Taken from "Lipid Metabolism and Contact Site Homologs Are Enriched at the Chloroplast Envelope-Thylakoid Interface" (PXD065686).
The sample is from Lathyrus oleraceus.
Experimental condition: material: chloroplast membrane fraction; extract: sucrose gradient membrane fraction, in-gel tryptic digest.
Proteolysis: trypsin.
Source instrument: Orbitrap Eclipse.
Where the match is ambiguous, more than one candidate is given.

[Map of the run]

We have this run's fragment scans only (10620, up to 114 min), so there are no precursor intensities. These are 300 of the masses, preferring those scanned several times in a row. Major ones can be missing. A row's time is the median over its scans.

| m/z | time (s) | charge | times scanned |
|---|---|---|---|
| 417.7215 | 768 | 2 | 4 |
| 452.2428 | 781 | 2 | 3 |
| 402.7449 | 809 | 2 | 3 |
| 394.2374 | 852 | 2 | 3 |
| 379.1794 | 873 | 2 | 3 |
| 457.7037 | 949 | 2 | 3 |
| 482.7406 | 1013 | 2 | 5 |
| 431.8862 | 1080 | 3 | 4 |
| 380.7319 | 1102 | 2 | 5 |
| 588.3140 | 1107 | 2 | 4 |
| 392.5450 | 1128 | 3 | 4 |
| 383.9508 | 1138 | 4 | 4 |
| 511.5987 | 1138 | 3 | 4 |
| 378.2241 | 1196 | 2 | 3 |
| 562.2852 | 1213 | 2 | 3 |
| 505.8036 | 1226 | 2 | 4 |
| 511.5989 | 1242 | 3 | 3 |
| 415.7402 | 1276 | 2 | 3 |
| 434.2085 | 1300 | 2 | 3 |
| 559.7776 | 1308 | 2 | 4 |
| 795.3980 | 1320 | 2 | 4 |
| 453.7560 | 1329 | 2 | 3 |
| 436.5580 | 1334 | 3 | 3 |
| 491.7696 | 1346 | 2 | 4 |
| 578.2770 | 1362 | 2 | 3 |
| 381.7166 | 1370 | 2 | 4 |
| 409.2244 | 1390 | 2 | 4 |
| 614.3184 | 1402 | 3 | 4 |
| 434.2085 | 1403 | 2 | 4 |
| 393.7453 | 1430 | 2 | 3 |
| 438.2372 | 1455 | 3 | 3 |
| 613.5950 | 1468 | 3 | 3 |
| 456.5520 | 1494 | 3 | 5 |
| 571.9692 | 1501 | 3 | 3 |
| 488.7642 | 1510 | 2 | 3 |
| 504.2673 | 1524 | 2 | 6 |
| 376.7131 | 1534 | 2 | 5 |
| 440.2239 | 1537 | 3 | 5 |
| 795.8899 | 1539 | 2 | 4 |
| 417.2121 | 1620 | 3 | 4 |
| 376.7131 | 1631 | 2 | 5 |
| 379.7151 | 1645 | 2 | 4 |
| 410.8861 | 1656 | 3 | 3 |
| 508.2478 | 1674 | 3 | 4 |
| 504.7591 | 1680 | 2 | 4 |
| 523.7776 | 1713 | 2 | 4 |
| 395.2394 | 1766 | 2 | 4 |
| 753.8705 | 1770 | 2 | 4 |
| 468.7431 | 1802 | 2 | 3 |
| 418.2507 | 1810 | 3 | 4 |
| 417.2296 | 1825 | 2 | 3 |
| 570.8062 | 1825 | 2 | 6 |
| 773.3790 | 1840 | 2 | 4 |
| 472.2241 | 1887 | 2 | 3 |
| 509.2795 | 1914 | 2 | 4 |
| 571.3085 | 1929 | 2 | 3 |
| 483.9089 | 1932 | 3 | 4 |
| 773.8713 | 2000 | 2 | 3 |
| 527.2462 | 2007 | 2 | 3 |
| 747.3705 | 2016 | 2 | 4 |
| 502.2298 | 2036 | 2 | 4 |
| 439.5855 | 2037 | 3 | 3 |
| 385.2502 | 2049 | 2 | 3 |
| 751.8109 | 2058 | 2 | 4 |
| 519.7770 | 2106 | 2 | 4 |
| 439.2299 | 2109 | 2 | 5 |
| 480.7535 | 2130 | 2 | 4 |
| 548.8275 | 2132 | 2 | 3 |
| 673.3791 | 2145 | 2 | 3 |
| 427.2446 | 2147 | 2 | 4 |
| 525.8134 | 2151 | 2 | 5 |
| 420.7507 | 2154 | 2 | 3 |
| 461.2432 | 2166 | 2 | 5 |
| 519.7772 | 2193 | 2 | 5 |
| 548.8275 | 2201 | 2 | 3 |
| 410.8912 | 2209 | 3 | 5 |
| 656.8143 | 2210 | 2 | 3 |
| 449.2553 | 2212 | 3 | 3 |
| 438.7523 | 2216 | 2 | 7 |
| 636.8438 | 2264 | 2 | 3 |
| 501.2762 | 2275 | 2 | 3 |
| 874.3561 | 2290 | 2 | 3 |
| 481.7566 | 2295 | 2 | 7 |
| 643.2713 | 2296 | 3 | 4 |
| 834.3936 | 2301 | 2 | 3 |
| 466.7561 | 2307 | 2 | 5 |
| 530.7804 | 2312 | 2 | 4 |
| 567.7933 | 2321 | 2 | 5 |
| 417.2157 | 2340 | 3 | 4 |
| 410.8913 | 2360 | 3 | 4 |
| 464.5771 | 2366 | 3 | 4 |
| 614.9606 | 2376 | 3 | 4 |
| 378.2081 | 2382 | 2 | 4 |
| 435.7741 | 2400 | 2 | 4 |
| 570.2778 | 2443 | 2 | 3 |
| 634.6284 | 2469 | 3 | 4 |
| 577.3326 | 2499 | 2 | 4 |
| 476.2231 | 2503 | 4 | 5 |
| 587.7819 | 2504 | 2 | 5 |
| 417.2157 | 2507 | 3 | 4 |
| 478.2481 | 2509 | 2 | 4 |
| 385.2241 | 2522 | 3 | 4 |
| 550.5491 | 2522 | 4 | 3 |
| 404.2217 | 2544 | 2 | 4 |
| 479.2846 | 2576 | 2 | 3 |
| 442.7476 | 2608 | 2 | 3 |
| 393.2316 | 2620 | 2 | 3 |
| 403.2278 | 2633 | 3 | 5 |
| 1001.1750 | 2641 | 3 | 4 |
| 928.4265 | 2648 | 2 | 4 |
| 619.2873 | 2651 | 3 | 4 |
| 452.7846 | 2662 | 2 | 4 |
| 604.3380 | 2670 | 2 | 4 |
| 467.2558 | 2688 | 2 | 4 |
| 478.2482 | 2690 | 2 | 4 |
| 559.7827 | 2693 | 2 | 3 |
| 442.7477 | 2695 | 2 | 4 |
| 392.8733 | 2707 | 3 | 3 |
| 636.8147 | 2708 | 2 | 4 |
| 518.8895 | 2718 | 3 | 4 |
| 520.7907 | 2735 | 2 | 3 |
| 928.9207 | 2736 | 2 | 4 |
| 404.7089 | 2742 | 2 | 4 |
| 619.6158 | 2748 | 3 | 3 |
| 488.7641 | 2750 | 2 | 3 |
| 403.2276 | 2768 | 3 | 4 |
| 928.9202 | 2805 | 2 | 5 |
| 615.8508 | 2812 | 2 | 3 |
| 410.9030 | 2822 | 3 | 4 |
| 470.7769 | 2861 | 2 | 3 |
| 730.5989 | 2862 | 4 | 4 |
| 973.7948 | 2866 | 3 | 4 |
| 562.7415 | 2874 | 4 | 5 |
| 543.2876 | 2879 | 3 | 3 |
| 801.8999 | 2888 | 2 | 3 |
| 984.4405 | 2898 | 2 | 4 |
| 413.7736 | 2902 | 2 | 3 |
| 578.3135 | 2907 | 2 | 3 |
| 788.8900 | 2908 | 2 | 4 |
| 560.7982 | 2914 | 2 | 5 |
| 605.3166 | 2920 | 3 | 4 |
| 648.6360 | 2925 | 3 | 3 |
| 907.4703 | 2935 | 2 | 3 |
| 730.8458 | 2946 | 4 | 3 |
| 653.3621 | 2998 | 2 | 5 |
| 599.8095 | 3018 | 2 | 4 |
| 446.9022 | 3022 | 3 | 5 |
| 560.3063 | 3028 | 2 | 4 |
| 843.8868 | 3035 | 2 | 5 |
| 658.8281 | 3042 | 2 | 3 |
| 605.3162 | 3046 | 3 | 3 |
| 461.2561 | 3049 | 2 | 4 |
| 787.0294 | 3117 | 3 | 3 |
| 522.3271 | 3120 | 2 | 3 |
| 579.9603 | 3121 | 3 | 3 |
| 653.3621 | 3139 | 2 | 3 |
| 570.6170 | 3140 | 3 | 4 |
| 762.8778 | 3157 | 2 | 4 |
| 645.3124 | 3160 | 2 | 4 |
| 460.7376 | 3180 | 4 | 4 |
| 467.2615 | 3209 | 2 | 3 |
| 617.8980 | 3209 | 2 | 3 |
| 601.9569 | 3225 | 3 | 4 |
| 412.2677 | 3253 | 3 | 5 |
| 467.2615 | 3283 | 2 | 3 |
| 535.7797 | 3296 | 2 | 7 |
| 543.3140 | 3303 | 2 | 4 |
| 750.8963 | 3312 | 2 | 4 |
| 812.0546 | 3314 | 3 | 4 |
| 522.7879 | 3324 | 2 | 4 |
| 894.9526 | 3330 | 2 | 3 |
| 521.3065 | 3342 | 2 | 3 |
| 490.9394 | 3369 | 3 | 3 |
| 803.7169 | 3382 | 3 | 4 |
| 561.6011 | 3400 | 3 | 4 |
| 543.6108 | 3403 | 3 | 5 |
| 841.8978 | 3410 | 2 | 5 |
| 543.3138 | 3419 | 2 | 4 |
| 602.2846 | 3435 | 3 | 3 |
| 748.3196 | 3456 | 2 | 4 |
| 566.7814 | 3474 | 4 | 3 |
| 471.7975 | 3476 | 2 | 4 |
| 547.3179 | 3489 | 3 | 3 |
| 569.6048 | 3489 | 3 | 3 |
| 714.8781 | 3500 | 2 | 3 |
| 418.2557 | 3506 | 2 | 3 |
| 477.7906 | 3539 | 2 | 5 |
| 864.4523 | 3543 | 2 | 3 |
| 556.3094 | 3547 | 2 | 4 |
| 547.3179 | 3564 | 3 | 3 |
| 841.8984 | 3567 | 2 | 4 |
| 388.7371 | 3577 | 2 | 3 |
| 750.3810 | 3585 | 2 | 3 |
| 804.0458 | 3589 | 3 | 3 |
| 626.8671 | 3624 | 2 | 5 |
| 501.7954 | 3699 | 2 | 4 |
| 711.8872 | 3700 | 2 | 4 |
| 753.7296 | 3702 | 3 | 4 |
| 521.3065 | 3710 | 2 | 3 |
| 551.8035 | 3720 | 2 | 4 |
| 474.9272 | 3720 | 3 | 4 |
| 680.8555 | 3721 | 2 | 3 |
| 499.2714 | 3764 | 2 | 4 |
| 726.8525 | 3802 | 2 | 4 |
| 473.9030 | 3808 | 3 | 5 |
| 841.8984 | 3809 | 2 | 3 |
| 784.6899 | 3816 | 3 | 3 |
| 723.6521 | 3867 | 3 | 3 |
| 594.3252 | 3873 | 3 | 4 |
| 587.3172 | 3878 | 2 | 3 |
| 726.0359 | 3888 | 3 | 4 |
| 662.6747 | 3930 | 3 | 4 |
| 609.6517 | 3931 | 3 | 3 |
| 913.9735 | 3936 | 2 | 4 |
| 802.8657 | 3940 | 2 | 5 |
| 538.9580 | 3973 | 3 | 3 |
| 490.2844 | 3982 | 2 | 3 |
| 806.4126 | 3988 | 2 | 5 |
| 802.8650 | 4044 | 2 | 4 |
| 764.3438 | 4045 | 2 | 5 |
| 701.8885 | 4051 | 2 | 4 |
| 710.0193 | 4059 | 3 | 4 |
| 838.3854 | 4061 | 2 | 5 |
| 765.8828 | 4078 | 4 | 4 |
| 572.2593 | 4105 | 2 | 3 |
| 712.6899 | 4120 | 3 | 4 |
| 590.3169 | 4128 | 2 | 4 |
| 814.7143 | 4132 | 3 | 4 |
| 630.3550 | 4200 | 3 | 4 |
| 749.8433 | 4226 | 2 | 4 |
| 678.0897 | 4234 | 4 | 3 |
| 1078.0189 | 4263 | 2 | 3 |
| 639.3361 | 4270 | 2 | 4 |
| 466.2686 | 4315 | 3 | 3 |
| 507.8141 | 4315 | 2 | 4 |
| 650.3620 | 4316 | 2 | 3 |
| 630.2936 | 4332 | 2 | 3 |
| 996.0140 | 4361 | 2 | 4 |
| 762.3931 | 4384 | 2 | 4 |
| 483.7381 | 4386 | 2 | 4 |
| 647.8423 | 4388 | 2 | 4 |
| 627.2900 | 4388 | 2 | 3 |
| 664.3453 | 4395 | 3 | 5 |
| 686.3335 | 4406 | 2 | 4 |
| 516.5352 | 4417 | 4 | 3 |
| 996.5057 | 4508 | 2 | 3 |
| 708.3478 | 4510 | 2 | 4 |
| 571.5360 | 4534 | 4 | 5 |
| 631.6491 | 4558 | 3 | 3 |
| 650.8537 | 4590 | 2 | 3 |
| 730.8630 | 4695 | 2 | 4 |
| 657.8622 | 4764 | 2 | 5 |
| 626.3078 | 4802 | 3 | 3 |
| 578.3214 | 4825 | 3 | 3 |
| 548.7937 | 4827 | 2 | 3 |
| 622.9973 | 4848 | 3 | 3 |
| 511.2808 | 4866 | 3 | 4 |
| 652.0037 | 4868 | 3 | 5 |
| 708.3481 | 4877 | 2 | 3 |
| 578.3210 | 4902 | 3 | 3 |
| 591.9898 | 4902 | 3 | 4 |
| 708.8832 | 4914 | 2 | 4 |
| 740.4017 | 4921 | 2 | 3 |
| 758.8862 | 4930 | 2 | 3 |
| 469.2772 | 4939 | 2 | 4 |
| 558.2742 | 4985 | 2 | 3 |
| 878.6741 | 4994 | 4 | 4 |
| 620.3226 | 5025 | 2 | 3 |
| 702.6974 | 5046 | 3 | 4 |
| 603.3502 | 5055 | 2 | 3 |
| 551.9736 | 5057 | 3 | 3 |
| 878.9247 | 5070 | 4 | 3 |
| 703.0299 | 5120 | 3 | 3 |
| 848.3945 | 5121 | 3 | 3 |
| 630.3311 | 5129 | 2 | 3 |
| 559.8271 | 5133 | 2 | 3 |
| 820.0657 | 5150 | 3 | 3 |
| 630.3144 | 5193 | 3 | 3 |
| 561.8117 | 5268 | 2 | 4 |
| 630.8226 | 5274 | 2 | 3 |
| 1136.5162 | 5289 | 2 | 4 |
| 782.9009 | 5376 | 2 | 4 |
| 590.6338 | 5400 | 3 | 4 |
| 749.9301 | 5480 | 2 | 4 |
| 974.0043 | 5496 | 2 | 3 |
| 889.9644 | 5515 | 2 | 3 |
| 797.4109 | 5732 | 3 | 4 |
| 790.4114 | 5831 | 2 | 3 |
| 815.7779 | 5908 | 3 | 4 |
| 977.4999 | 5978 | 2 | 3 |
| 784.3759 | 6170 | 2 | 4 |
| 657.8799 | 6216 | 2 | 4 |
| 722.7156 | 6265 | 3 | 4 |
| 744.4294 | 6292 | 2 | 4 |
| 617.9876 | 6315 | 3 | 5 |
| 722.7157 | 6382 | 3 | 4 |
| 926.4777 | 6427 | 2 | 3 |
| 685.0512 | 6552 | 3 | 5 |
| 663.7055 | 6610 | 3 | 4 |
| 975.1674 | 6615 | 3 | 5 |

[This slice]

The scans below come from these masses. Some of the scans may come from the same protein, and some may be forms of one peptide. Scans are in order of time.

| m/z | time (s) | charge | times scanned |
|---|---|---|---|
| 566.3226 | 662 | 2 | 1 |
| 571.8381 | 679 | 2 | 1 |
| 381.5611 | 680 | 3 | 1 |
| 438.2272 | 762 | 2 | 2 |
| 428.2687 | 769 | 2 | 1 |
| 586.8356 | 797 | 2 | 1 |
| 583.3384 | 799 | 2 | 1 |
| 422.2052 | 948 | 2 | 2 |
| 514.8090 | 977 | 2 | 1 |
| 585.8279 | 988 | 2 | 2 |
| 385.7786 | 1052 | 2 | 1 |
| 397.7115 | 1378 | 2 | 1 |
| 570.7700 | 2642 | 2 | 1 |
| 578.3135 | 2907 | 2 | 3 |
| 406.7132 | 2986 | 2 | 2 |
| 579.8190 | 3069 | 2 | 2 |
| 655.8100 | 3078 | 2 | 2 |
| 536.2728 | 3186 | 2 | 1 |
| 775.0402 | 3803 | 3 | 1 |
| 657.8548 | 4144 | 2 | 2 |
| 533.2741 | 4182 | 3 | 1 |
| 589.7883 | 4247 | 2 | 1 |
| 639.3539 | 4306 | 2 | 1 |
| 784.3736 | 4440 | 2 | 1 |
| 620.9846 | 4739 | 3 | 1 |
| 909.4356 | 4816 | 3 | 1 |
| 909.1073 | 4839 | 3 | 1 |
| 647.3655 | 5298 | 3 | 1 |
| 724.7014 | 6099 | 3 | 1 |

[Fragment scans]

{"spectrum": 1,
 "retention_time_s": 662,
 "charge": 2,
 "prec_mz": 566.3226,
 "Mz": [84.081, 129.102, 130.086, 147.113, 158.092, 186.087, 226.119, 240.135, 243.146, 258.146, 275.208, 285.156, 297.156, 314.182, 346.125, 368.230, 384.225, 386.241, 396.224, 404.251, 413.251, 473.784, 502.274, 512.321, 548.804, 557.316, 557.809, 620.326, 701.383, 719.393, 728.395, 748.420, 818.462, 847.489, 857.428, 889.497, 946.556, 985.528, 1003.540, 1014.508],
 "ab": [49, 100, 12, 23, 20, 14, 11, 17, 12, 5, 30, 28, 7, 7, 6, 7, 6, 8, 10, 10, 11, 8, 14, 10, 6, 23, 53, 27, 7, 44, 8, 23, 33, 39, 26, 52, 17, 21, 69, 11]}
Suggested sequence: KNAVVSEEKK (prob. 99%)
Matched peaks:
y1+	147.113
y2+	275.208
y3+	404.251
y5+	620.326
y6+	719.393
y7+	818.462
y8+	889.497
y9+	1003.540
y9++	502.274
b2+	243.146
b3+	314.182
b4+	413.251
b5+	512.321
b7+	728.395
b8+	857.428
b9+	985.528
y1-H2O+	129.102
y1-NH3+	130.086
y3-H2O+	386.241
y6-H2O+	701.383
b2-NH3+	226.119
b3-NH3+	297.156
b4-NH3+	396.224
parent-H2O++	557.316
parent-NH3++	557.809
internal NA-CO	158.092
internal NA	186.087
internal EK-H2O	240.135
internal EK	258.146
internal NAV	285.156
internal SEE	346.125
internal NAVV	384.225
immonium K-NH3	84.081

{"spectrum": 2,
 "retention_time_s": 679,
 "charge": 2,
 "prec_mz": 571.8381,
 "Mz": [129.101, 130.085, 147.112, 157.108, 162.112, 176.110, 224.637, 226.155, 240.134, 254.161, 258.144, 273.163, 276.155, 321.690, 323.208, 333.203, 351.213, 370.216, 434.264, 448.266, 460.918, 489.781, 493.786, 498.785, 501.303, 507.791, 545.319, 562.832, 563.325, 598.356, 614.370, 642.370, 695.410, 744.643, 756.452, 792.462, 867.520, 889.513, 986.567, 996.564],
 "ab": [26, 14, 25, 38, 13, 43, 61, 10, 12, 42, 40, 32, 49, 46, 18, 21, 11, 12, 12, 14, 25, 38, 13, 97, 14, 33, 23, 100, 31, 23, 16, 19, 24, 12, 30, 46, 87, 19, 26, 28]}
Suggested sequence: RPPPPPPKEK (prob. 99%)
Matched peaks:
y1+	147.112
y2+	276.155
y4+	501.303
y5+	598.356
y6+	695.410
y7+	792.462
y8+	889.513
y9+	986.567
y9++	493.786
b2+	254.161
b3+	351.213
b4+	448.266
b5+	545.319
b5++	273.163
b6+	642.370
b6++	321.690
b7++	370.216
b8+	867.520
b8++	434.264
b9+	996.564
b9++	498.785
y1-H2O+	129.101
y1-NH3+	130.085
y2-H2O+	258.144
b3-H2O+	333.203
b9-H2O++	489.781
parent-H2O++	562.832
parent-NH3++	563.325
internal PK	226.155
internal PPK	323.208
internal PPPPPK	614.370

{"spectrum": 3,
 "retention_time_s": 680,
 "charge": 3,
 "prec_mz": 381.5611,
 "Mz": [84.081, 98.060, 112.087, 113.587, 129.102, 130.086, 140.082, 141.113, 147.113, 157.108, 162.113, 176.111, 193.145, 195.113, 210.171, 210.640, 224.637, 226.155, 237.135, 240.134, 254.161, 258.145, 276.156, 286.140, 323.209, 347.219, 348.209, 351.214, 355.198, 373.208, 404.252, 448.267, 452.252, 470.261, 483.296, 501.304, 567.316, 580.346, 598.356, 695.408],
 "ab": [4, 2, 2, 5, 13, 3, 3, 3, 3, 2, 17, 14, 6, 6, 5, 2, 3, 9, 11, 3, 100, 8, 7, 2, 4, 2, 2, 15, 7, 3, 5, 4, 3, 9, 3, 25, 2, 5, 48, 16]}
The same neutral mass as scan 2, at another charge and at about the same time. Shared peaks include scan 2's b2+, b3+, b4+, y1+, y2+, y4+, y5+ and y6+.
Suggested sequence: RPPPPPPKEK (prob. 99%)
Matched peaks:
y1+	147.113
y2+	276.156
y3+	404.252
y4+	501.304
y5+	598.356
y6+	695.408
y6++	348.209
b2+	254.161
b3+	351.214
b3++	176.111
b4+	448.267
b4++	224.637
y1-H2O+	129.102
y1-NH3+	130.086
y2-H2O+	258.145
y4-H2O+	483.296
y5-H2O+	580.346
b2-NH3+	237.135
internal PP	195.113
internal PK	226.155
internal PPK	323.209
internal PKE	355.198
internal PPKE	452.252
immonium K-NH3	84.081
immonium R-NH3	112.087

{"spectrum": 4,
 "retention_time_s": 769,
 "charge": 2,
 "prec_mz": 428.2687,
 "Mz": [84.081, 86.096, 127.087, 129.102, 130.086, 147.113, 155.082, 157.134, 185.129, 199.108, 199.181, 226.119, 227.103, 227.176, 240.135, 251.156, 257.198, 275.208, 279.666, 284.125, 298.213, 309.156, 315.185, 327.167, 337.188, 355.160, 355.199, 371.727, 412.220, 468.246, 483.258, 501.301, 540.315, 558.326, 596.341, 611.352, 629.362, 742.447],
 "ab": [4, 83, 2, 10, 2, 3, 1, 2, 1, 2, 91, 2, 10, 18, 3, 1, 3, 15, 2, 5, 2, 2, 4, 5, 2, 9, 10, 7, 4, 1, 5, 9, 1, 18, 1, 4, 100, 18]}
Suggested sequence: IIAGPEKK (prob. 99%)
Matched peaks:
y1+	147.113
y2+	275.208
y4+	501.301
y4++	251.156
y5+	558.326
y5++	279.666
y6+	629.362
y6++	315.185
y7+	742.447
y7++	371.727
b2+	227.176
b3+	298.213
y1-H2O+	129.102
y1-NH3+	130.086
y2-H2O+	257.198
y5-H2O+	540.315
y6-H2O+	611.352
a2+	199.181
internal GP-CO	127.087
internal GP	155.082
internal IA-CO	157.134
internal IA	185.129
internal PE-CO	199.108
internal AGP	226.119
internal PE	227.103
internal GPE	284.125
internal PEK-H2O	337.188
internal AGPE	355.160
internal PEK	355.199
internal GPEK	412.220
immonium K-NH3	84.081
immonium L/I	86.096

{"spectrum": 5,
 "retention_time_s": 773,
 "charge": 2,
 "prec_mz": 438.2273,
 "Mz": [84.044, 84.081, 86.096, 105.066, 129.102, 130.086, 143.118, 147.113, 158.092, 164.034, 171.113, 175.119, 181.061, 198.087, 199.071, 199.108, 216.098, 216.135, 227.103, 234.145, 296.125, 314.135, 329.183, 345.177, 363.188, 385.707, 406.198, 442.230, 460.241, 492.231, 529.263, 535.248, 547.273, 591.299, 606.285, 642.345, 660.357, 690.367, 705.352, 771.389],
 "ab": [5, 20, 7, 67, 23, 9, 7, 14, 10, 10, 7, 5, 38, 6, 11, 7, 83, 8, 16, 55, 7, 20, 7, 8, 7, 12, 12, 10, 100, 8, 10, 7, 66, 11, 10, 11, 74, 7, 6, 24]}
Suggested sequence: SQLSPESK (prob. 99%)
Matched peaks:
y1+	147.113
y2+	234.145
y3+	363.188
y4+	460.241
y5+	547.273
y6+	660.357
b2+	216.098
b3+	329.183
y1-H2O+	129.102
y1-NH3+	130.086
y2-H2O+	216.135
y3-H2O+	345.177
y4-H2O+	442.230
y5-H2O+	529.263
y6-H2O+	642.345
y7-NH3+	771.389
y7-H2O++	385.707
b2-H2O+	198.087
b2-NH3+	199.071
internal PE-CO	199.108
internal PE	227.103
internal SPE-H2O	296.125
internal SPE	314.135
immonium E-H2O	84.044
immonium K-NH3	84.081
immonium L/I	86.096

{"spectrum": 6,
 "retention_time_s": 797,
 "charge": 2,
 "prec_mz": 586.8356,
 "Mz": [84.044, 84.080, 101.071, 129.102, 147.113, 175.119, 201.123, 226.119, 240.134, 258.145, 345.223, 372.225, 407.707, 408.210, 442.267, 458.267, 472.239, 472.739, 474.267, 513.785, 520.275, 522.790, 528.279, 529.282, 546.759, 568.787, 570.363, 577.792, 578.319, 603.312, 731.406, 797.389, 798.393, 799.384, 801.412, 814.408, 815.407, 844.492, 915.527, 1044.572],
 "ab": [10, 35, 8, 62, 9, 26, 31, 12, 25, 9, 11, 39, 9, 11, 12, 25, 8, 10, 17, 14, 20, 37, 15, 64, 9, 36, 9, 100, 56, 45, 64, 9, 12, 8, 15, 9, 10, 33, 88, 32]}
Suggested sequence: KEALKEEVAR (prob. 99%)
Matched peaks:
y1+	175.119
y3+	345.223
y4+	474.267
y5+	603.312
y6+	731.406
y7+	844.492
y8+	915.527
y8++	458.267
y9+	1044.572
y9++	522.790
b2+	258.145
b4+	442.267
b5+	570.363
y9-H2O++	513.785
b2-H2O+	240.134
parent-NH3++	578.319
immonium E-H2O	84.044
immonium K-NH3	84.080

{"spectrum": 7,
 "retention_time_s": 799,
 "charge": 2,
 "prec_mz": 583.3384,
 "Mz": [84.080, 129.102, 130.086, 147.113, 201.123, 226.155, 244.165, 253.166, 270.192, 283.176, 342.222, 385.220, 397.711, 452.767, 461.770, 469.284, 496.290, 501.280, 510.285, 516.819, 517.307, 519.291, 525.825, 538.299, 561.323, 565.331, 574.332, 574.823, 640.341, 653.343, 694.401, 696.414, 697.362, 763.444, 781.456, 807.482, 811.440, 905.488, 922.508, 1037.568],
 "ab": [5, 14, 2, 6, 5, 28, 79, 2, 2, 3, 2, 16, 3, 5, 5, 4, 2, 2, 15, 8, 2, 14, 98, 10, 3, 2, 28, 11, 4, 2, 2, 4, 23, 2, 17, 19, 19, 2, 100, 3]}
Suggested sequence: DLRPGTGPKPK (prob. 99%)
Matched peaks:
y1+	147.113
y2+	244.165
y8+	781.456
y9++	469.284
y10++	525.825
b3+	385.220
b6+	640.341
b7+	697.362
b8++	397.711
b9+	922.508
b10++	510.285
y1-H2O+	129.102
y1-NH3+	130.086
y2-H2O+	226.155
y8-H2O+	763.444
y10-H2O++	516.819
y10-NH3++	517.307
b9-NH3+	905.488
b10-H2O++	501.280
a2+	201.123
parent-H2O++	574.332
parent-NH3++	574.823
internal LR	270.192
internal GPK	283.176
internal PGTGPK	538.299
immonium K-NH3	84.080

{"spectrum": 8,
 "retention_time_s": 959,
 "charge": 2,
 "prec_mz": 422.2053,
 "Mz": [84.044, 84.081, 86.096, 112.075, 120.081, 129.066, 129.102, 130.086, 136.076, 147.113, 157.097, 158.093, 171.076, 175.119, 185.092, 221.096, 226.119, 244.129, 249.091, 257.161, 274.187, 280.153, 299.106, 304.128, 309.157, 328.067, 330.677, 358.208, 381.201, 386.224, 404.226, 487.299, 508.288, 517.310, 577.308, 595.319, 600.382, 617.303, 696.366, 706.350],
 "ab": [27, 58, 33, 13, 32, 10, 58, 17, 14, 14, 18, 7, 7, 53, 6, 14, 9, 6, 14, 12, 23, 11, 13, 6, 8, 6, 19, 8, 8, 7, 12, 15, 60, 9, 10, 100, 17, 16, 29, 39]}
Suggested sequence: M[Oxidation]TSSFVR (prob. 99%)
Matched peaks:
y1+	175.119
y2+	274.187
y4+	508.288
y5+	595.319
y6+	696.366
b2+	249.091
y1-NH3+	158.093
y2-NH3+	257.161
y3-NH3+	404.226
y5-H2O+	577.308
b2-CH4SO+	185.092
a2+	221.096
immonium F	120.081

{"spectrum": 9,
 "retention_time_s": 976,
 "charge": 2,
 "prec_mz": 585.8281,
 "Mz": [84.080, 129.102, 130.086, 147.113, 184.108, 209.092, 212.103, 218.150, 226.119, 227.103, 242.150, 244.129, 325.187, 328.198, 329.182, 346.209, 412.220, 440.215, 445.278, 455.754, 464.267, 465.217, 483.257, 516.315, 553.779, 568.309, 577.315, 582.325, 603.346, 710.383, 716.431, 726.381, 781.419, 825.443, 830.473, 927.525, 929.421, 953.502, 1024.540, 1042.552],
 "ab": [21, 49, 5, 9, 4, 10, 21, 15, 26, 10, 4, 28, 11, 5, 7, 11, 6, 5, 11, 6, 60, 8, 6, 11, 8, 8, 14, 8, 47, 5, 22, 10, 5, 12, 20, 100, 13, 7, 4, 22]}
Suggested sequence: KDPNISAVQAK (prob. 99%)
Matched peaks:
y1+	147.113
y2+	218.150
y3+	346.209
y4+	445.278
y5+	516.315
y6+	603.346
y7+	716.431
y8+	830.473
y9+	927.525
y9++	464.267
y10+	1042.552
b2+	244.129
b5+	568.309
b7+	726.381
b8+	825.443
b9+	953.502
b10+	1024.540
y1-H2O+	129.102
y1-NH3+	130.086
y3-H2O+	328.198
y3-NH3+	329.182
y9-NH3++	455.754
b2-H2O+	226.119
b2-NH3+	227.103
parent-NH3++	577.315
internal PN-CO	184.108
internal PN	212.103
internal PNI	325.187
internal PNIS	412.220
internal DPNI	440.215
internal PNISA	483.257
internal PNISAV	582.325
immonium K-NH3	84.080

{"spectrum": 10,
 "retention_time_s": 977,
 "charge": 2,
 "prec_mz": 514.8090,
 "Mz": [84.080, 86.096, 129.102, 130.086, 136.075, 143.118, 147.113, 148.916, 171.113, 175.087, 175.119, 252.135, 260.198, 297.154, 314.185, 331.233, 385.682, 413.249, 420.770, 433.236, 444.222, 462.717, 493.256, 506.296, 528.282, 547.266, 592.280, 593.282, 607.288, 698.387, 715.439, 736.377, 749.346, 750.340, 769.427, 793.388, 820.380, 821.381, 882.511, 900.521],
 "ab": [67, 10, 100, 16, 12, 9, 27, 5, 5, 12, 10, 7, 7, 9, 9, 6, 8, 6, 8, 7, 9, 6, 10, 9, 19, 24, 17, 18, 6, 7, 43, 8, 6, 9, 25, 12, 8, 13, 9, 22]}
Suggested sequence: KGQPSSLALK (prob. 99%)
Matched peaks:
y1+	147.113
y2+	260.198
y3+	331.233
y7+	715.439
y9+	900.521
b3+	314.185
b7+	698.387
b8+	769.427
b9+	882.511
y1-H2O+	129.102
y1-NH3+	130.086
y8-H2O++	413.249
b3-NH3+	297.154
parent-NH3++	506.296
immonium K-NH3	84.080
immonium L/I	86.096

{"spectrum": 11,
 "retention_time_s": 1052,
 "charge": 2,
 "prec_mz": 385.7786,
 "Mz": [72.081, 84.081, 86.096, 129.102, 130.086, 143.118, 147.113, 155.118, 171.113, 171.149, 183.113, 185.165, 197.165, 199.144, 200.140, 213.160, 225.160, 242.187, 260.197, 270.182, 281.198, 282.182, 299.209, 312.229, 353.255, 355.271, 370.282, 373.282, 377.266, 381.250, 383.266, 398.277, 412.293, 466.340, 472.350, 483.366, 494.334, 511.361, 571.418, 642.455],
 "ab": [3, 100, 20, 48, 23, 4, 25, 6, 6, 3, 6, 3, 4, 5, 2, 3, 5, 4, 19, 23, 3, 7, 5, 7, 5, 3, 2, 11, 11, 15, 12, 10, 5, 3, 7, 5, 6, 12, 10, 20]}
Suggested sequence: KAVVILK (prob. 99%)
Matched peaks:
y1+	147.113
y2+	260.197
y3+	373.282
y4+	472.350
y5+	571.418
y6+	642.455
b2+	200.140
b3+	299.209
b4+	398.277
b5+	511.361
y1-H2O+	129.102
y1-NH3+	130.086
y2-H2O+	242.187
y3-H2O+	355.271
b2-NH3+	183.113
b3-H2O+	281.198
b3-NH3+	282.182
b4-NH3+	381.250
b5-NH3+	494.334
a4+	370.282
a5+	483.366
parent-NH3++	377.266
internal AV-CO	143.118
internal AV	171.113
internal VV-CO	171.149
internal VI-CO	185.165
internal VV	199.144
internal VI	213.160
internal AVV	270.182
internal VVI	312.229
internal AVVI	383.266
immonium V	72.081
immonium K-NH3	84.081
immonium L/I	86.096

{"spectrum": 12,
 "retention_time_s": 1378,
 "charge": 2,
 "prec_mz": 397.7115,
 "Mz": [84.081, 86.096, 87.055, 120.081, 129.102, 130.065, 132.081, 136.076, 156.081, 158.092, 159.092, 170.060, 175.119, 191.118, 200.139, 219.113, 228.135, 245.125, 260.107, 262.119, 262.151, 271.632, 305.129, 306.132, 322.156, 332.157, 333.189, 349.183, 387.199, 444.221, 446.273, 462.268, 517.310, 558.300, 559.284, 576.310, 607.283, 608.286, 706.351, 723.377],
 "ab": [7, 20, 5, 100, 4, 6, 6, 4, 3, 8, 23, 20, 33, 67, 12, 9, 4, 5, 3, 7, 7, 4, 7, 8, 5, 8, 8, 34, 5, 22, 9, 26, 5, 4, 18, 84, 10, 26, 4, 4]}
Suggested sequence: AFNISSR (prob. 99%)
Matched peaks:
y1+	175.119
y2+	262.151
y3+	349.183
y4+	462.268
y5+	576.310
y6+	723.377
b2+	219.113
y1-NH3+	158.092
y2-NH3+	245.125
y3-NH3+	332.157
y5-H2O+	558.300
y5-NH3+	559.284
y6-NH3+	706.351
a2+	191.118
internal NI-CO	200.139
internal NI	228.135
internal FN	262.119
immonium L/I	86.096
immonium N	87.055
immonium F	120.081

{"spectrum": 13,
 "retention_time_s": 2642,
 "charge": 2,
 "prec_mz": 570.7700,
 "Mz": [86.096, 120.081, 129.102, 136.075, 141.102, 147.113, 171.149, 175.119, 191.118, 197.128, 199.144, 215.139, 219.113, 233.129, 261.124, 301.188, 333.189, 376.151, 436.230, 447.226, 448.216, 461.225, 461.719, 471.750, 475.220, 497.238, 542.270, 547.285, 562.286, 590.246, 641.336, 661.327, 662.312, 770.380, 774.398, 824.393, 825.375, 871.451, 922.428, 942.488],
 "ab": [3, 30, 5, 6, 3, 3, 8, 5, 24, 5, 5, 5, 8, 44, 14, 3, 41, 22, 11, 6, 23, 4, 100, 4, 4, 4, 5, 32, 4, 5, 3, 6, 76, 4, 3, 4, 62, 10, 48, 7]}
Suggested sequence: unknown

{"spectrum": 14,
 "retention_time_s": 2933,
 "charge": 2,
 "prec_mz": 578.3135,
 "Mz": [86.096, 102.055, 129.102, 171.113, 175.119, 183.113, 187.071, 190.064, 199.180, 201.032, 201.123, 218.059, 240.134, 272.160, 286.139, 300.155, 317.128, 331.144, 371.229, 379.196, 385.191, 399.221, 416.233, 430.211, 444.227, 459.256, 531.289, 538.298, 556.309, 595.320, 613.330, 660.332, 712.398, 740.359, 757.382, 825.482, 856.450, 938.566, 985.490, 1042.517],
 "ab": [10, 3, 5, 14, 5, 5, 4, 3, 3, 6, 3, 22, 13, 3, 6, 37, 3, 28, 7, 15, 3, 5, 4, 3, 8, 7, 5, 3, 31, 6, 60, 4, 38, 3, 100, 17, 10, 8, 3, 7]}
Suggested sequence: GC[Carbamidomethyl]LLVGPPGTGK (prob. 99%)
Matched peaks:
y5+	459.256
y6+	556.309
y7+	613.330
y8+	712.398
y9+	825.482
y10+	938.566
b2+	218.059
b3+	331.144
b4+	444.227
y1-H2O+	129.102
y6-H2O+	538.298
y7-H2O+	595.320
a2+	190.064
a4+	416.233
immonium L/I	86.096

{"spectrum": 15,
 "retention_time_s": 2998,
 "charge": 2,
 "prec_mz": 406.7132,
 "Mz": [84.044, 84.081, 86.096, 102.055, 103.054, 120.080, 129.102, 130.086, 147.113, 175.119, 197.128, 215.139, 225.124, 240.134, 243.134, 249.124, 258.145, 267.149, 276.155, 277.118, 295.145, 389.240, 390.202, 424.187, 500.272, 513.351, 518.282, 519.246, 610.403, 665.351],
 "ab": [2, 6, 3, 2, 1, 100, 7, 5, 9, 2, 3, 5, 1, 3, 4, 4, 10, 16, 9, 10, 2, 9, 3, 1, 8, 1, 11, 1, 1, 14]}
Suggested sequence: unassigned

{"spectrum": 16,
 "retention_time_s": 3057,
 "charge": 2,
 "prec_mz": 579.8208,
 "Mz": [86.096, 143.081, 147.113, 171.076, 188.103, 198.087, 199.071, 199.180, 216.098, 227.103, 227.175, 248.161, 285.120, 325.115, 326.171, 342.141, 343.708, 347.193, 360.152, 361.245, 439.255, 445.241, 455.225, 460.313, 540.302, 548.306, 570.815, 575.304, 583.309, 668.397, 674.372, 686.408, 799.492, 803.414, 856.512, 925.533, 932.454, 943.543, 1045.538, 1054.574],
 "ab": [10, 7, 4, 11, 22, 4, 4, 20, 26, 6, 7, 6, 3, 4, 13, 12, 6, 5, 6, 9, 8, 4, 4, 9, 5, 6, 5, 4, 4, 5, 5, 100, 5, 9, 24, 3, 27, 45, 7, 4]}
Suggested sequence: NTSGIPEVLTK (prob. 99%)
Matched peaks:
y1+	147.113
y2+	248.161
y3+	361.245
y4+	460.313
y6+	686.408
y6++	343.708
y7+	799.492
y8+	856.512
y9+	943.543
b2+	216.098
b4+	360.152
y6-H2O+	668.397
y9-H2O+	925.533
b2-H2O+	198.087
b2-NH3+	199.071
b3-H2O+	285.120
b4-H2O+	342.141
b5-H2O+	455.225
a2+	188.103
parent-H2O++	570.815
internal PE	227.103
internal PEV	326.171
internal IPEV	439.255
internal PEVLT	540.302
immonium L/I	86.096
Looks chimeric with: ILEEVEVAEK (2+, m/z 579.82): b2+ 227.175, y3+ 347.193, y5+ 575.304, y6+ 674.372, y7+ 803.414, y8+ 932.454, y9+ 1045.538

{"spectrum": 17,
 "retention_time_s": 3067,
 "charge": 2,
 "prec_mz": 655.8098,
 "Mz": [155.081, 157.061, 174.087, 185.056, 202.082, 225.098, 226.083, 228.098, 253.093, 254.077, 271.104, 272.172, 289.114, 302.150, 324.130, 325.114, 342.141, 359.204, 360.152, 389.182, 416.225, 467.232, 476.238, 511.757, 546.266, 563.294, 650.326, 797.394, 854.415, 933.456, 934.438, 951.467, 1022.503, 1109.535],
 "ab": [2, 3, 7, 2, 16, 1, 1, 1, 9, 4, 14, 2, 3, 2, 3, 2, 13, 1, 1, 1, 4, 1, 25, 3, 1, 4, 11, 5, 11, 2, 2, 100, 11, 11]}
Suggested sequence: NSSAPGFSFGSPR (prob. 99%)
Matched peaks:
y2+	272.172
y3+	359.204
y4+	416.225
y5+	563.294
y6+	650.326
y7+	797.394
y8+	854.415
y9+	951.467
y9++	476.238
y10+	1022.503
y10++	511.757
y11+	1109.535
b2+	202.082
b3+	289.114
b4+	360.152
y5-NH3+	546.266
y9-H2O+	933.456
y9-NH3+	934.438
y9-H2O++	467.232
b2-NH3+	185.056
b3-H2O+	271.104
b4-H2O+	342.141
a2+	174.087
internal PG	155.081
internal PGF	302.150
internal PGFS	389.182

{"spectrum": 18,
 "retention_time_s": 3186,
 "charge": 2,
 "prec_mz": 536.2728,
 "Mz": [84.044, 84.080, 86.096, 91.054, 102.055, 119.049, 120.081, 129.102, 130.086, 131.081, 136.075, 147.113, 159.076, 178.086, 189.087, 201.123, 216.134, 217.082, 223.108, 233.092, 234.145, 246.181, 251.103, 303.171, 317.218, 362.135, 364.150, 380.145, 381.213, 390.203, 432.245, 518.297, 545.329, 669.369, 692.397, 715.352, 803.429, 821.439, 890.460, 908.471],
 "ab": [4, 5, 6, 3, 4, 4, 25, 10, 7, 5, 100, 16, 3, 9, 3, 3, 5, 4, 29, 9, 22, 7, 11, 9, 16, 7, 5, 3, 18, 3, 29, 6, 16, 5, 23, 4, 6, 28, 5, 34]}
Suggested sequence: YSEFLN[Deamidated]AVK (prob. 99%)
Matched peaks:
y1+	147.113
y2+	246.181
y3+	317.218
y4+	432.245
y5+	545.329
y6+	692.397
y7+	821.439
y8+	908.471
b2+	251.103
b3+	380.145
y1-H2O+	129.102
y1-NH3+	130.086
y7-H2O+	803.429
y8-H2O+	890.460
b2-H2O+	233.092
b3-H2O+	362.135
a2+	223.108
internal SE-CO	189.087
internal SE	217.082
internal SEF	364.150
internal EFL	390.203
immonium E-H2O	84.044
immonium K-NH3	84.080
immonium L/I	86.096
immonium E	102.055
immonium F	120.081
immonium Y	136.075

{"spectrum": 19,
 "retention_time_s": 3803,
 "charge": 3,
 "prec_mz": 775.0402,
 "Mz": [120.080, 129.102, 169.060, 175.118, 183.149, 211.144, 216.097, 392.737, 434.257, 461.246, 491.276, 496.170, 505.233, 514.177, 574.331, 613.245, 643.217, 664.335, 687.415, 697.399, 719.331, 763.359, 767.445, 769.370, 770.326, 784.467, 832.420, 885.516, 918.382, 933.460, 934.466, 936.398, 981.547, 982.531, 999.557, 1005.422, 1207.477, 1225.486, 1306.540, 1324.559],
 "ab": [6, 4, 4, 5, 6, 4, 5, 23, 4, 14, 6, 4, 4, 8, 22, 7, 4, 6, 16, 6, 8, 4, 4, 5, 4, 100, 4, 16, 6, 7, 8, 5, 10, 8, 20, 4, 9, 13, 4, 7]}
Suggested sequence: EGEDTEKFSSDVNTPLINTAR (prob. 90%)
Matched peaks:
y1+	175.118
y4+	461.246
y5+	574.331
y6+	687.415
y7+	784.467
y7++	392.737
y8+	885.516
y9+	999.557
b8+	936.398
b11+	1225.486
b11++	613.245
b12+	1324.559
b14++	770.326
y7-NH3+	767.445
y8-H2O++	434.257
y9-H2O+	981.547
y9-NH3+	982.531
y9-H2O++	491.276
b2-H2O+	169.060
b5-H2O+	514.177
b6-H2O+	643.217
b8-H2O+	918.382
b9-H2O+	1005.422
b11-H2O+	1207.477
b12-H2O+	1306.540
parent-NH3+++	769.370
internal PL-CO	183.149
internal PL	211.144
internal NT	216.097
immonium F	120.080

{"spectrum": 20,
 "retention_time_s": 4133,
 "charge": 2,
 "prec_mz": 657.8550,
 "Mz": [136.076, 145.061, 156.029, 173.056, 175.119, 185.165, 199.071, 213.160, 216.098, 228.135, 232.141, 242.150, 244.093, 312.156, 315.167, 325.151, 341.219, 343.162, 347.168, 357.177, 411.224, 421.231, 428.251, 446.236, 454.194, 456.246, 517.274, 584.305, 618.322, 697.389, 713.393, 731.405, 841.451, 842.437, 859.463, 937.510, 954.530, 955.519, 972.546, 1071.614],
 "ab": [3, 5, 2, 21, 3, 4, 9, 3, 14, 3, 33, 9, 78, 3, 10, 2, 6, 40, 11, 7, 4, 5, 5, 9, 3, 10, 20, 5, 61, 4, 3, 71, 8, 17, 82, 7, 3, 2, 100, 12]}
Suggested sequence: DGAVLQLTAVDGR (prob. 99%)
Matched peaks:
y1+	175.119
y2+	232.141
y3+	347.168
y4+	446.236
y5+	517.274
y6+	618.322
y7+	731.405
y8+	859.463
y9+	972.546
y10+	1071.614
b2+	173.056
b3+	244.093
b4+	343.162
b5+	456.246
b6+	584.305
b7+	697.389
y7-H2O+	713.393
y8-H2O+	841.451
y8-NH3+	842.437
y8-H2O++	421.231
y9-H2O+	954.530
y9-NH3+	955.519
b4-H2O+	325.151
a2+	145.061
a3+	216.098
a4+	315.167
a5+	428.251
internal VL-CO	185.165
internal VL	213.160
internal GAV	228.135
internal LQ	242.150
internal VLQ	341.219

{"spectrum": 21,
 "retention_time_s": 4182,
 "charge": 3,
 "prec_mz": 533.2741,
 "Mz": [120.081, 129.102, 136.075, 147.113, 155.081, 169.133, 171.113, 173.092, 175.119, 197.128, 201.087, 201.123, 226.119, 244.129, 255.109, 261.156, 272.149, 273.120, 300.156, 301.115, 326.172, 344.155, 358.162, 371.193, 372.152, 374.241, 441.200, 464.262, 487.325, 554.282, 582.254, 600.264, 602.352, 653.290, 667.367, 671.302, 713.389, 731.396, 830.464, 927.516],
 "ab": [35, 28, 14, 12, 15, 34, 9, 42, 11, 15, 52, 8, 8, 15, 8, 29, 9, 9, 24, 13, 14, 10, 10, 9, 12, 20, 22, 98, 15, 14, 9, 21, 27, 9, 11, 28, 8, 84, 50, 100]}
Suggested sequence: AEVAGN[Deamidated]GAPVEDILNK (prob. 95%)
Matched peaks:
y1+	147.113
y2+	261.156
y3+	374.241
y4+	487.325
y5+	602.352
y6+	731.396
y7+	830.464
y8+	927.516
y8++	464.262
b2+	201.087
b3+	300.156
b4+	371.193
b7+	600.264
b8+	671.302
y1-H2O+	129.102
y2-NH3+	244.129
y6-H2O+	713.389
b7-H2O+	582.254
b8-H2O+	653.290
a2+	173.092
internal PV-CO	169.133
internal VA	171.113
internal PV	197.128
internal GAP	226.119
internal AGN[Deamidated]G	301.115
internal PVE	326.172
internal EDI	358.162
internal PVED	441.200
internal PVEDI	554.282
internal PVEDIL	667.367

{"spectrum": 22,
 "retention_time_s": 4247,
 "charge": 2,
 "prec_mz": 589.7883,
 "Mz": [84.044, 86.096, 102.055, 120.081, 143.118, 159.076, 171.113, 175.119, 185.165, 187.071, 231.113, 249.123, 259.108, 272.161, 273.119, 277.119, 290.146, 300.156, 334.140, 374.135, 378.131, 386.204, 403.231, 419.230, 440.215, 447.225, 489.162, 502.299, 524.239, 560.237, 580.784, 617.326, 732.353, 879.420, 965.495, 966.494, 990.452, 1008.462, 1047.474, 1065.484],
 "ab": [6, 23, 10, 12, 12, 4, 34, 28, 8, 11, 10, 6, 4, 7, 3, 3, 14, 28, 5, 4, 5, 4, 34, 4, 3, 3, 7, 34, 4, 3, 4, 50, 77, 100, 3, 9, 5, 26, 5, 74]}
Suggested sequence: LGEFDDVLDR (prob. 99%)
Matched peaks:
y1+	175.119
y2+	290.146
y3+	403.231
y4+	502.299
y5+	617.326
y6+	732.353
y7+	879.420
y7++	440.215
y8+	1008.462
y9+	1065.484
b2+	171.113
b3+	300.156
b4+	447.225
y2-NH3+	273.119
y3-NH3+	386.204
y8-H2O+	990.452
y9-H2O+	1047.474
y9-H2O++	524.239
a2+	143.118
a3+	272.161
a4+	419.230
parent-H2O++	580.784
internal GE-CO	159.076
internal GE	187.071
internal EF-CO	249.123
internal EF-H2O	259.108
internal EF	277.119
internal GEF	334.140
internal FDD	378.131
immonium E-H2O	84.044
immonium L/I	86.096
immonium E	102.055
immonium F	120.081

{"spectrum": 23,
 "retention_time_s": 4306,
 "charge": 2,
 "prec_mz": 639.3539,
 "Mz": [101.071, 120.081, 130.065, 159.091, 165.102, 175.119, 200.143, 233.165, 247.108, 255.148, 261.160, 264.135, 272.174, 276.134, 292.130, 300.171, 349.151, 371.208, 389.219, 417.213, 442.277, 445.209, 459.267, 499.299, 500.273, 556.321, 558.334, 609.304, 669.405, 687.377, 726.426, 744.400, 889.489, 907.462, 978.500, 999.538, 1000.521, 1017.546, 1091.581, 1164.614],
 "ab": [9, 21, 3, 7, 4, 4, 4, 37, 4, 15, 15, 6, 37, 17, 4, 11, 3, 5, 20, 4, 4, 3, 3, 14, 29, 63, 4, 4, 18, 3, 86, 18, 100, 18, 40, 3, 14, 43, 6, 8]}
Suggested sequence: no confident match
Several fragments fit a peptide of similar m/z: WLAYGEVINGR (2+, m/z 639.34): y1+ 175.119, b2+ 300.171, b3+ 371.208, y4+ 459.267, y5+ 558.334, y6+ 687.377, y7+ 744.400, y8+ 907.462, y9+ 978.500, y10+ 1091.581

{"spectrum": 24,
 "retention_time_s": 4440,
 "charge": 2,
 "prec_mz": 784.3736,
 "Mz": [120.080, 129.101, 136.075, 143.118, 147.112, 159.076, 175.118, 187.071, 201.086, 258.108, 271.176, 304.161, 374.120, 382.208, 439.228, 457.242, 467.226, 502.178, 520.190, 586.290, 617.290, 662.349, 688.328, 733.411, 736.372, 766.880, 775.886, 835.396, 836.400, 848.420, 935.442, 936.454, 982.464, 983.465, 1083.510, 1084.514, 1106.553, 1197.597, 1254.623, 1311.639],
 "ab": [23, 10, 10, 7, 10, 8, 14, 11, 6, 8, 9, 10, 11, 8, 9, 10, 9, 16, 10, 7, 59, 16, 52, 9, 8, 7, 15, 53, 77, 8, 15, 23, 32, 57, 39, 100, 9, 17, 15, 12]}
Suggested sequence: GQ[Deamidated]AGGLTFFAPSEER (prob. 98%)
Matched peaks:
y1+	175.118
y2+	304.161
y5+	617.290
y6+	688.328
y7+	835.396
y8+	982.464
y9+	1083.510
b2+	187.071
b3+	258.108
b7+	586.290
b6-H2O+	467.226
a2+	159.076
immonium F	120.080

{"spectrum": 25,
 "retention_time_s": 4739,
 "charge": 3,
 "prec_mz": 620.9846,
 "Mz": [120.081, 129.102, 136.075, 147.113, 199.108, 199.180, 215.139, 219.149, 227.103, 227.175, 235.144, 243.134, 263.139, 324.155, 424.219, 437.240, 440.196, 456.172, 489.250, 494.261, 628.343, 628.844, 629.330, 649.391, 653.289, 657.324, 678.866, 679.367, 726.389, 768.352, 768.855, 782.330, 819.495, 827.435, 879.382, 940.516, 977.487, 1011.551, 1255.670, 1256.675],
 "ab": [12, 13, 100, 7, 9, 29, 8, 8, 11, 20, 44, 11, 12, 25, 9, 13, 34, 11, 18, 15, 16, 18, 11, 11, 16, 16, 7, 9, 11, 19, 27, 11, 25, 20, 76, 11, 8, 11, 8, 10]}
Suggested sequence: IIVPPELGYPENDYNK (prob. 99%)
Matched peaks:
y1+	147.113
y3+	424.219
y5+	653.289
y6+	782.330
y7+	879.382
y7++	440.196
y13++	768.352
b2+	227.175
b6+	649.391
b8+	819.495
y1-H2O+	129.102
a2+	199.180
internal PE-CO	199.108
internal EL-CO	215.139
internal PE	227.103
internal EL	243.134
internal PPE	324.155
internal PPEL	437.240
internal PEND	456.172
internal PPELG	494.261
internal PPELGY	657.324
immonium Y	136.075
y13++ isotope	768.855
Looks chimeric with: YVLETPFALTGSHNLAK (3+, m/z 621.00): b2+ 263.139, y7+ 726.389, y8+ 827.435, y9+ 940.516, y10+ 1011.551, y12+ 1255.670

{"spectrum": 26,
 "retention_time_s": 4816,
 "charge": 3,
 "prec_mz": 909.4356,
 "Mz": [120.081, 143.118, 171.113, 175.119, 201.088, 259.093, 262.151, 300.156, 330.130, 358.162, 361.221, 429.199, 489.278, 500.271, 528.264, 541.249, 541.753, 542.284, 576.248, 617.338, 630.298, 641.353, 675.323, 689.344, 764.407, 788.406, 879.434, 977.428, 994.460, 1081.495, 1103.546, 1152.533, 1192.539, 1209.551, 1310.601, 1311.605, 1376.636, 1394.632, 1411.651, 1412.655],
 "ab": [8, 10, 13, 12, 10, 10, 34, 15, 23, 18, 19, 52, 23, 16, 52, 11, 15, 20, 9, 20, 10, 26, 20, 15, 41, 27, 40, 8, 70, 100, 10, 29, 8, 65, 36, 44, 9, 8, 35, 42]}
Suggested sequence: VAEEVIFGQENVTTGASN[Deamidated]DFQQVSR (prob. 99%)
Matched peaks:
y1+	175.119
y2+	262.151
y3+	361.221
y4+	489.278
y5+	617.338
y6+	764.407
y7+	879.434
y8+	994.460
y9+	1081.495
y9++	541.249
y10+	1152.533
y11+	1209.551
y12+	1310.601
y13+	1411.651
b2+	171.113
b3+	300.156
b4+	429.199
b5+	528.264
b6+	641.353
y8-NH3+	977.428
y13-NH3+	1394.632
a2+	143.118
a5+	500.271
internal AE	201.088
internal EE	259.093
internal AEE	330.130
internal EEV	358.162
immonium F	120.081
y9++ isotope	541.753
y12+ isotope	1311.605
y13+ isotope	1412.655

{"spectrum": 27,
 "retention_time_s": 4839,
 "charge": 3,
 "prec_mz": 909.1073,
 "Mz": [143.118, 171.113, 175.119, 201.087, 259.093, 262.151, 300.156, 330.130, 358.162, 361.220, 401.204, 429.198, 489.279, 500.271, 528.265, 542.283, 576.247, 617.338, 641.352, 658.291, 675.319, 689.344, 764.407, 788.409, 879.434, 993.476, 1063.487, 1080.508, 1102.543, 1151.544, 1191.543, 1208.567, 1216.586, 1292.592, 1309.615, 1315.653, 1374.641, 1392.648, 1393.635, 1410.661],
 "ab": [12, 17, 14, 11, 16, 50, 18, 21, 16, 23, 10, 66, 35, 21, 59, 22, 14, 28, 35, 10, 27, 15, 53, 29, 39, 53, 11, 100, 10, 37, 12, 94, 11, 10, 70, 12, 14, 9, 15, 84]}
Relative to scan 26, the neutral mass is about 0.98 Da lighter. Recurring here: that scan's b6+, y1+, y2+, y3+, y4+, y5+, y6+ and y7+. Shifted by that mass: that scan's y8+ to 993.476, y9+ to 1080.508, y10+ to 1151.544, y11+ to 1208.567, y12+ to 1309.615.
Suggested sequence: VAEEVIFGQENVTTGASNDFQQVSR (prob. 99%)
Matched peaks:
y1+	175.119
y2+	262.151
y3+	361.220
y4+	489.279
y5+	617.338
y6+	764.407
y7+	879.434
y8+	993.476
y9+	1080.508
y10+	1151.544
y11+	1208.567
y12+	1309.615
y13+	1410.661
b2+	171.113
b3+	300.156
b4+	429.198
b5+	528.265
b6+	641.352
b10+	1102.543
b11+	1216.586
b12+	1315.653
y9-NH3+	1063.487
y11-NH3+	1191.543
y12-NH3+	1292.592
y13-H2O+	1392.648
y13-NH3+	1393.635
a2+	143.118
a4+	401.204
a5+	500.271
internal AE	201.087
internal EE	259.093
internal AEE	330.130
internal EEV	358.162

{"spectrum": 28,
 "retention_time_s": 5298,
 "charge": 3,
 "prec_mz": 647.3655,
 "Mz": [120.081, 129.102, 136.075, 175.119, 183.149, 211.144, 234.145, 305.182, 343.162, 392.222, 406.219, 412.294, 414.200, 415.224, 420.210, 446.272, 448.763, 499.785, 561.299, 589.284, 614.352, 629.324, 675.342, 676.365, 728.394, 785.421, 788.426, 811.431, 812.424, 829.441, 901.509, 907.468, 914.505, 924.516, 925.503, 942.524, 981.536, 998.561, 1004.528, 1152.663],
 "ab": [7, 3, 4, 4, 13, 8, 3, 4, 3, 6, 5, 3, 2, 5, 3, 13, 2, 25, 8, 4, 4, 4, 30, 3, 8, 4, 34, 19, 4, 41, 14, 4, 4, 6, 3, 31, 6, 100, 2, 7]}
Suggested sequence: KGLLSDNTLPLLNDSALR (prob. 99%)
Matched peaks:
y1+	175.119
y4+	446.272
y5+	561.299
y6+	675.342
y7+	788.426
y8+	901.509
y9+	998.561
y9++	499.785
b4+	412.294
b6+	614.352
b7+	728.394
b8+	829.441
b8++	415.224
b9+	942.524
b11+	1152.663
y9-NH3+	981.536
b8-H2O+	811.431
b8-H2O++	406.219
b9-H2O+	924.516
b9-NH3+	925.503
internal LP-CO	183.149
internal LP	211.144
internal LND	343.162

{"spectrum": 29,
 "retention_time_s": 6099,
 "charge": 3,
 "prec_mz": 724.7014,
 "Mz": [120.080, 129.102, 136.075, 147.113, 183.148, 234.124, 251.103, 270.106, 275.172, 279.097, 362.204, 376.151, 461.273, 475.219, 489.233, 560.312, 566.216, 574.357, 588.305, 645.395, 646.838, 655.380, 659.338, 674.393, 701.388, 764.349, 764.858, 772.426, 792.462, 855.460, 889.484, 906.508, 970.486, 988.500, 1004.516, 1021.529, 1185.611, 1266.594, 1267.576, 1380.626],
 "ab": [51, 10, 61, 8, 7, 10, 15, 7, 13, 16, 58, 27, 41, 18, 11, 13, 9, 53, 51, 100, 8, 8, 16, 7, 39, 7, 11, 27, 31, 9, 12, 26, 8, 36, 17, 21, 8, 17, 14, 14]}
Suggested sequence: LPYDVIATDYDNFALVSGAK (prob. 98%)
Matched peaks:
y1+	147.113
y3+	275.172
y4+	362.204
y5+	461.273
y6+	574.357
y7+	645.395
y8+	792.462
y9+	906.508
y10+	1021.529
b4+	489.233
b5+	588.305
b6+	701.388
b7+	772.426
b9+	988.500
b11+	1266.594
b12+	1380.626
y1-H2O+	129.102
y9-NH3+	889.484
y10-NH3+	1004.516
b8-H2O+	855.460
b9-H2O+	970.486
a2+	183.148
a5+	560.312
internal YD-CO	251.103
internal YD	279.097
internal PYD	376.151
internal PYDV	475.219
internal PYDVIA	659.338
immonium F	120.080
immonium Y	136.075

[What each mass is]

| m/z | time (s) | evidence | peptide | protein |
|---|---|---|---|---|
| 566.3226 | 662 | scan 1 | KNAVVSEEKK | AAA+ ATPase domain-containing protein (A0A9D5A987) |
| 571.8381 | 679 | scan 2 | RPPPPPPKEK | Uncharacterized protein (A0A9D4ZWU9) |
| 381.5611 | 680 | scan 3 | RPPPPPPKEK | Uncharacterized protein (A0A9D4ZWU9) |
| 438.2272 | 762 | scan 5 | SQLSPESK | Rhodanese-like domain-containing protein 9 (A0A9D5AYL7) |
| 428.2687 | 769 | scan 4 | IIAGPEKK | AAA+ ATPase domain-containing protein (A0A9D5A987) |
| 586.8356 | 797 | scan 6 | KEALKEEVAR | Uncharacterized protein (A0A9D4ZWU9) |
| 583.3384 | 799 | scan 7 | DLRPGTGPKPK | peptidylprolyl isomerase (A0A9D4Y465) |
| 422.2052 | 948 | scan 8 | M[Oxidation]TSSFVR | NADP-dependent oxidoreductase domain-containing protein (A0A9D4X0A7) |
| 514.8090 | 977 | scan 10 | KGQPSSLALK | Protein FATTY ACID EXPORT 3, chloroplastic (A0A9D4XY60) |
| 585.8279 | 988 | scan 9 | KDPNISAVQAK | Uncharacterized protein (A0A9D4ZWU9) |
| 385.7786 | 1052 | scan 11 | KAVVILK | Protein FATTY ACID EXPORT 3, chloroplastic (A0A9D4XY60) |
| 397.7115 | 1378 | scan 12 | AFNISSR | Phosphate transporter (A0A9D5AUP7) |
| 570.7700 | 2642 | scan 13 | unassigned | - |
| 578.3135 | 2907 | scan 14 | GC[Carbamidomethyl]LLVGPPGTGK | AAA+ ATPase domain-containing protein (A0A9D5A987) |
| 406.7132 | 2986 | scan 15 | unassigned | - |
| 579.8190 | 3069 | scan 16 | NTSGIPEVLTK | Plastid-lipid-associated protein 13 (A0A9D4W5Y0) |
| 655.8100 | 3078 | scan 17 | NSSAPGFSFGSPR | NAD(P)-binding domain-containing protein (A0A9D4ZZT6) |
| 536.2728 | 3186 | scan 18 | YSEFLN[Deamidated]AVK | AAA+ ATPase domain-containing protein (A0A9D5A987) |
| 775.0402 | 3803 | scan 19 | EGEDTEKFSSDVNTPLINTAR | Canalicular multispecific organic anion transporter 1 (A0A9D5GY39) |
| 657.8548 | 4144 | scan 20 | DGAVLQLTAVDGR | AAA+ ATPase domain-containing protein (A0A9D5A987) |
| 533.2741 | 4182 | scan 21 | AEVAGN[Deamidated]GAPVEDILNK | NAD(P)-binding domain-containing protein (A0A9D4ZZT6) |
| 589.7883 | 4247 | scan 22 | LGEFDDVLDR | Canalicular multispecific organic anion transporter 1 (A0A9D5GY39) |
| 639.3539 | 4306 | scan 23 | unassigned | - |
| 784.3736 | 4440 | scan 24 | GQ[Deamidated]AGGLTFFAPSEER | AAA+ ATPase domain-containing protein (A0A9D5A987) |
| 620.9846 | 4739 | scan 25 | IIVPPELGYPENDYNK | peptidylprolyl isomerase (A0A9D4Y465) |
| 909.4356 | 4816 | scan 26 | VAEEVIFGQENVTTGASN[Deamidated]DFQQVSR | AAA+ ATPase domain-containing protein (A0A9D5A987) |
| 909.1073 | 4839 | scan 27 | VAEEVIFGQENVTTGASNDFQQVSR | AAA+ ATPase domain-containing protein (A0A9D5A987) |
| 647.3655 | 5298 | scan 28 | KGLLSDNTLPLLNDSALR | SAM domain-containing protein (A0A9D4WM32) |
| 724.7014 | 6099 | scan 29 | LPYDVIATDYDNFALVSGAK | Lipocalin/cytosolic fatty-acid binding domain-containing protein (A0A9D4YAG4) |

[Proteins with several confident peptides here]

- Scans 1, 4, 14, 18, 20, 24, 26 and 27: 7 peptides of AAA+ ATPase domain-containing protein (KIW84_050337, A0A9D5A987). These scans cover residues 135-143, 155-167, 294-305, 499-515, 547-561 and 584-608 of its 713 residues.
- Scans 2, 3, 6 and 9: 3 peptides of Uncharacterized protein (KIW84_073092, A0A9D4ZWU9). These scans cover residues 96-116 and 124-133 of its 184 residues.
- Scans 7 and 25: 2 peptides of peptidylprolyl isomerase (KIW84_036278, A0A9D4Y465). These scans cover residues 99-109 and 177-192 of its 232 residues.
- Scans 10 and 11: 2 peptides of Protein FATTY ACID EXPORT 3, chloroplastic (KIW84_033921, A0A9D4XY60). These scans cover residues 119-125 and 240-249 of its 307 residues.
- Scans 17 and 21: 2 peptides of NAD(P)-binding domain-containing protein (KIW84_075688, A0A9D4ZZT6). These scans cover residues 92-104 and 392-407 of its 503 residues.
- Scans 19 and 22: 2 peptides of Canalicular multispecific organic anion transporter 1 (KIW84_013641, A0A9D5GY39). These scans cover residues 423-432 and 536-556 of its 753 residues.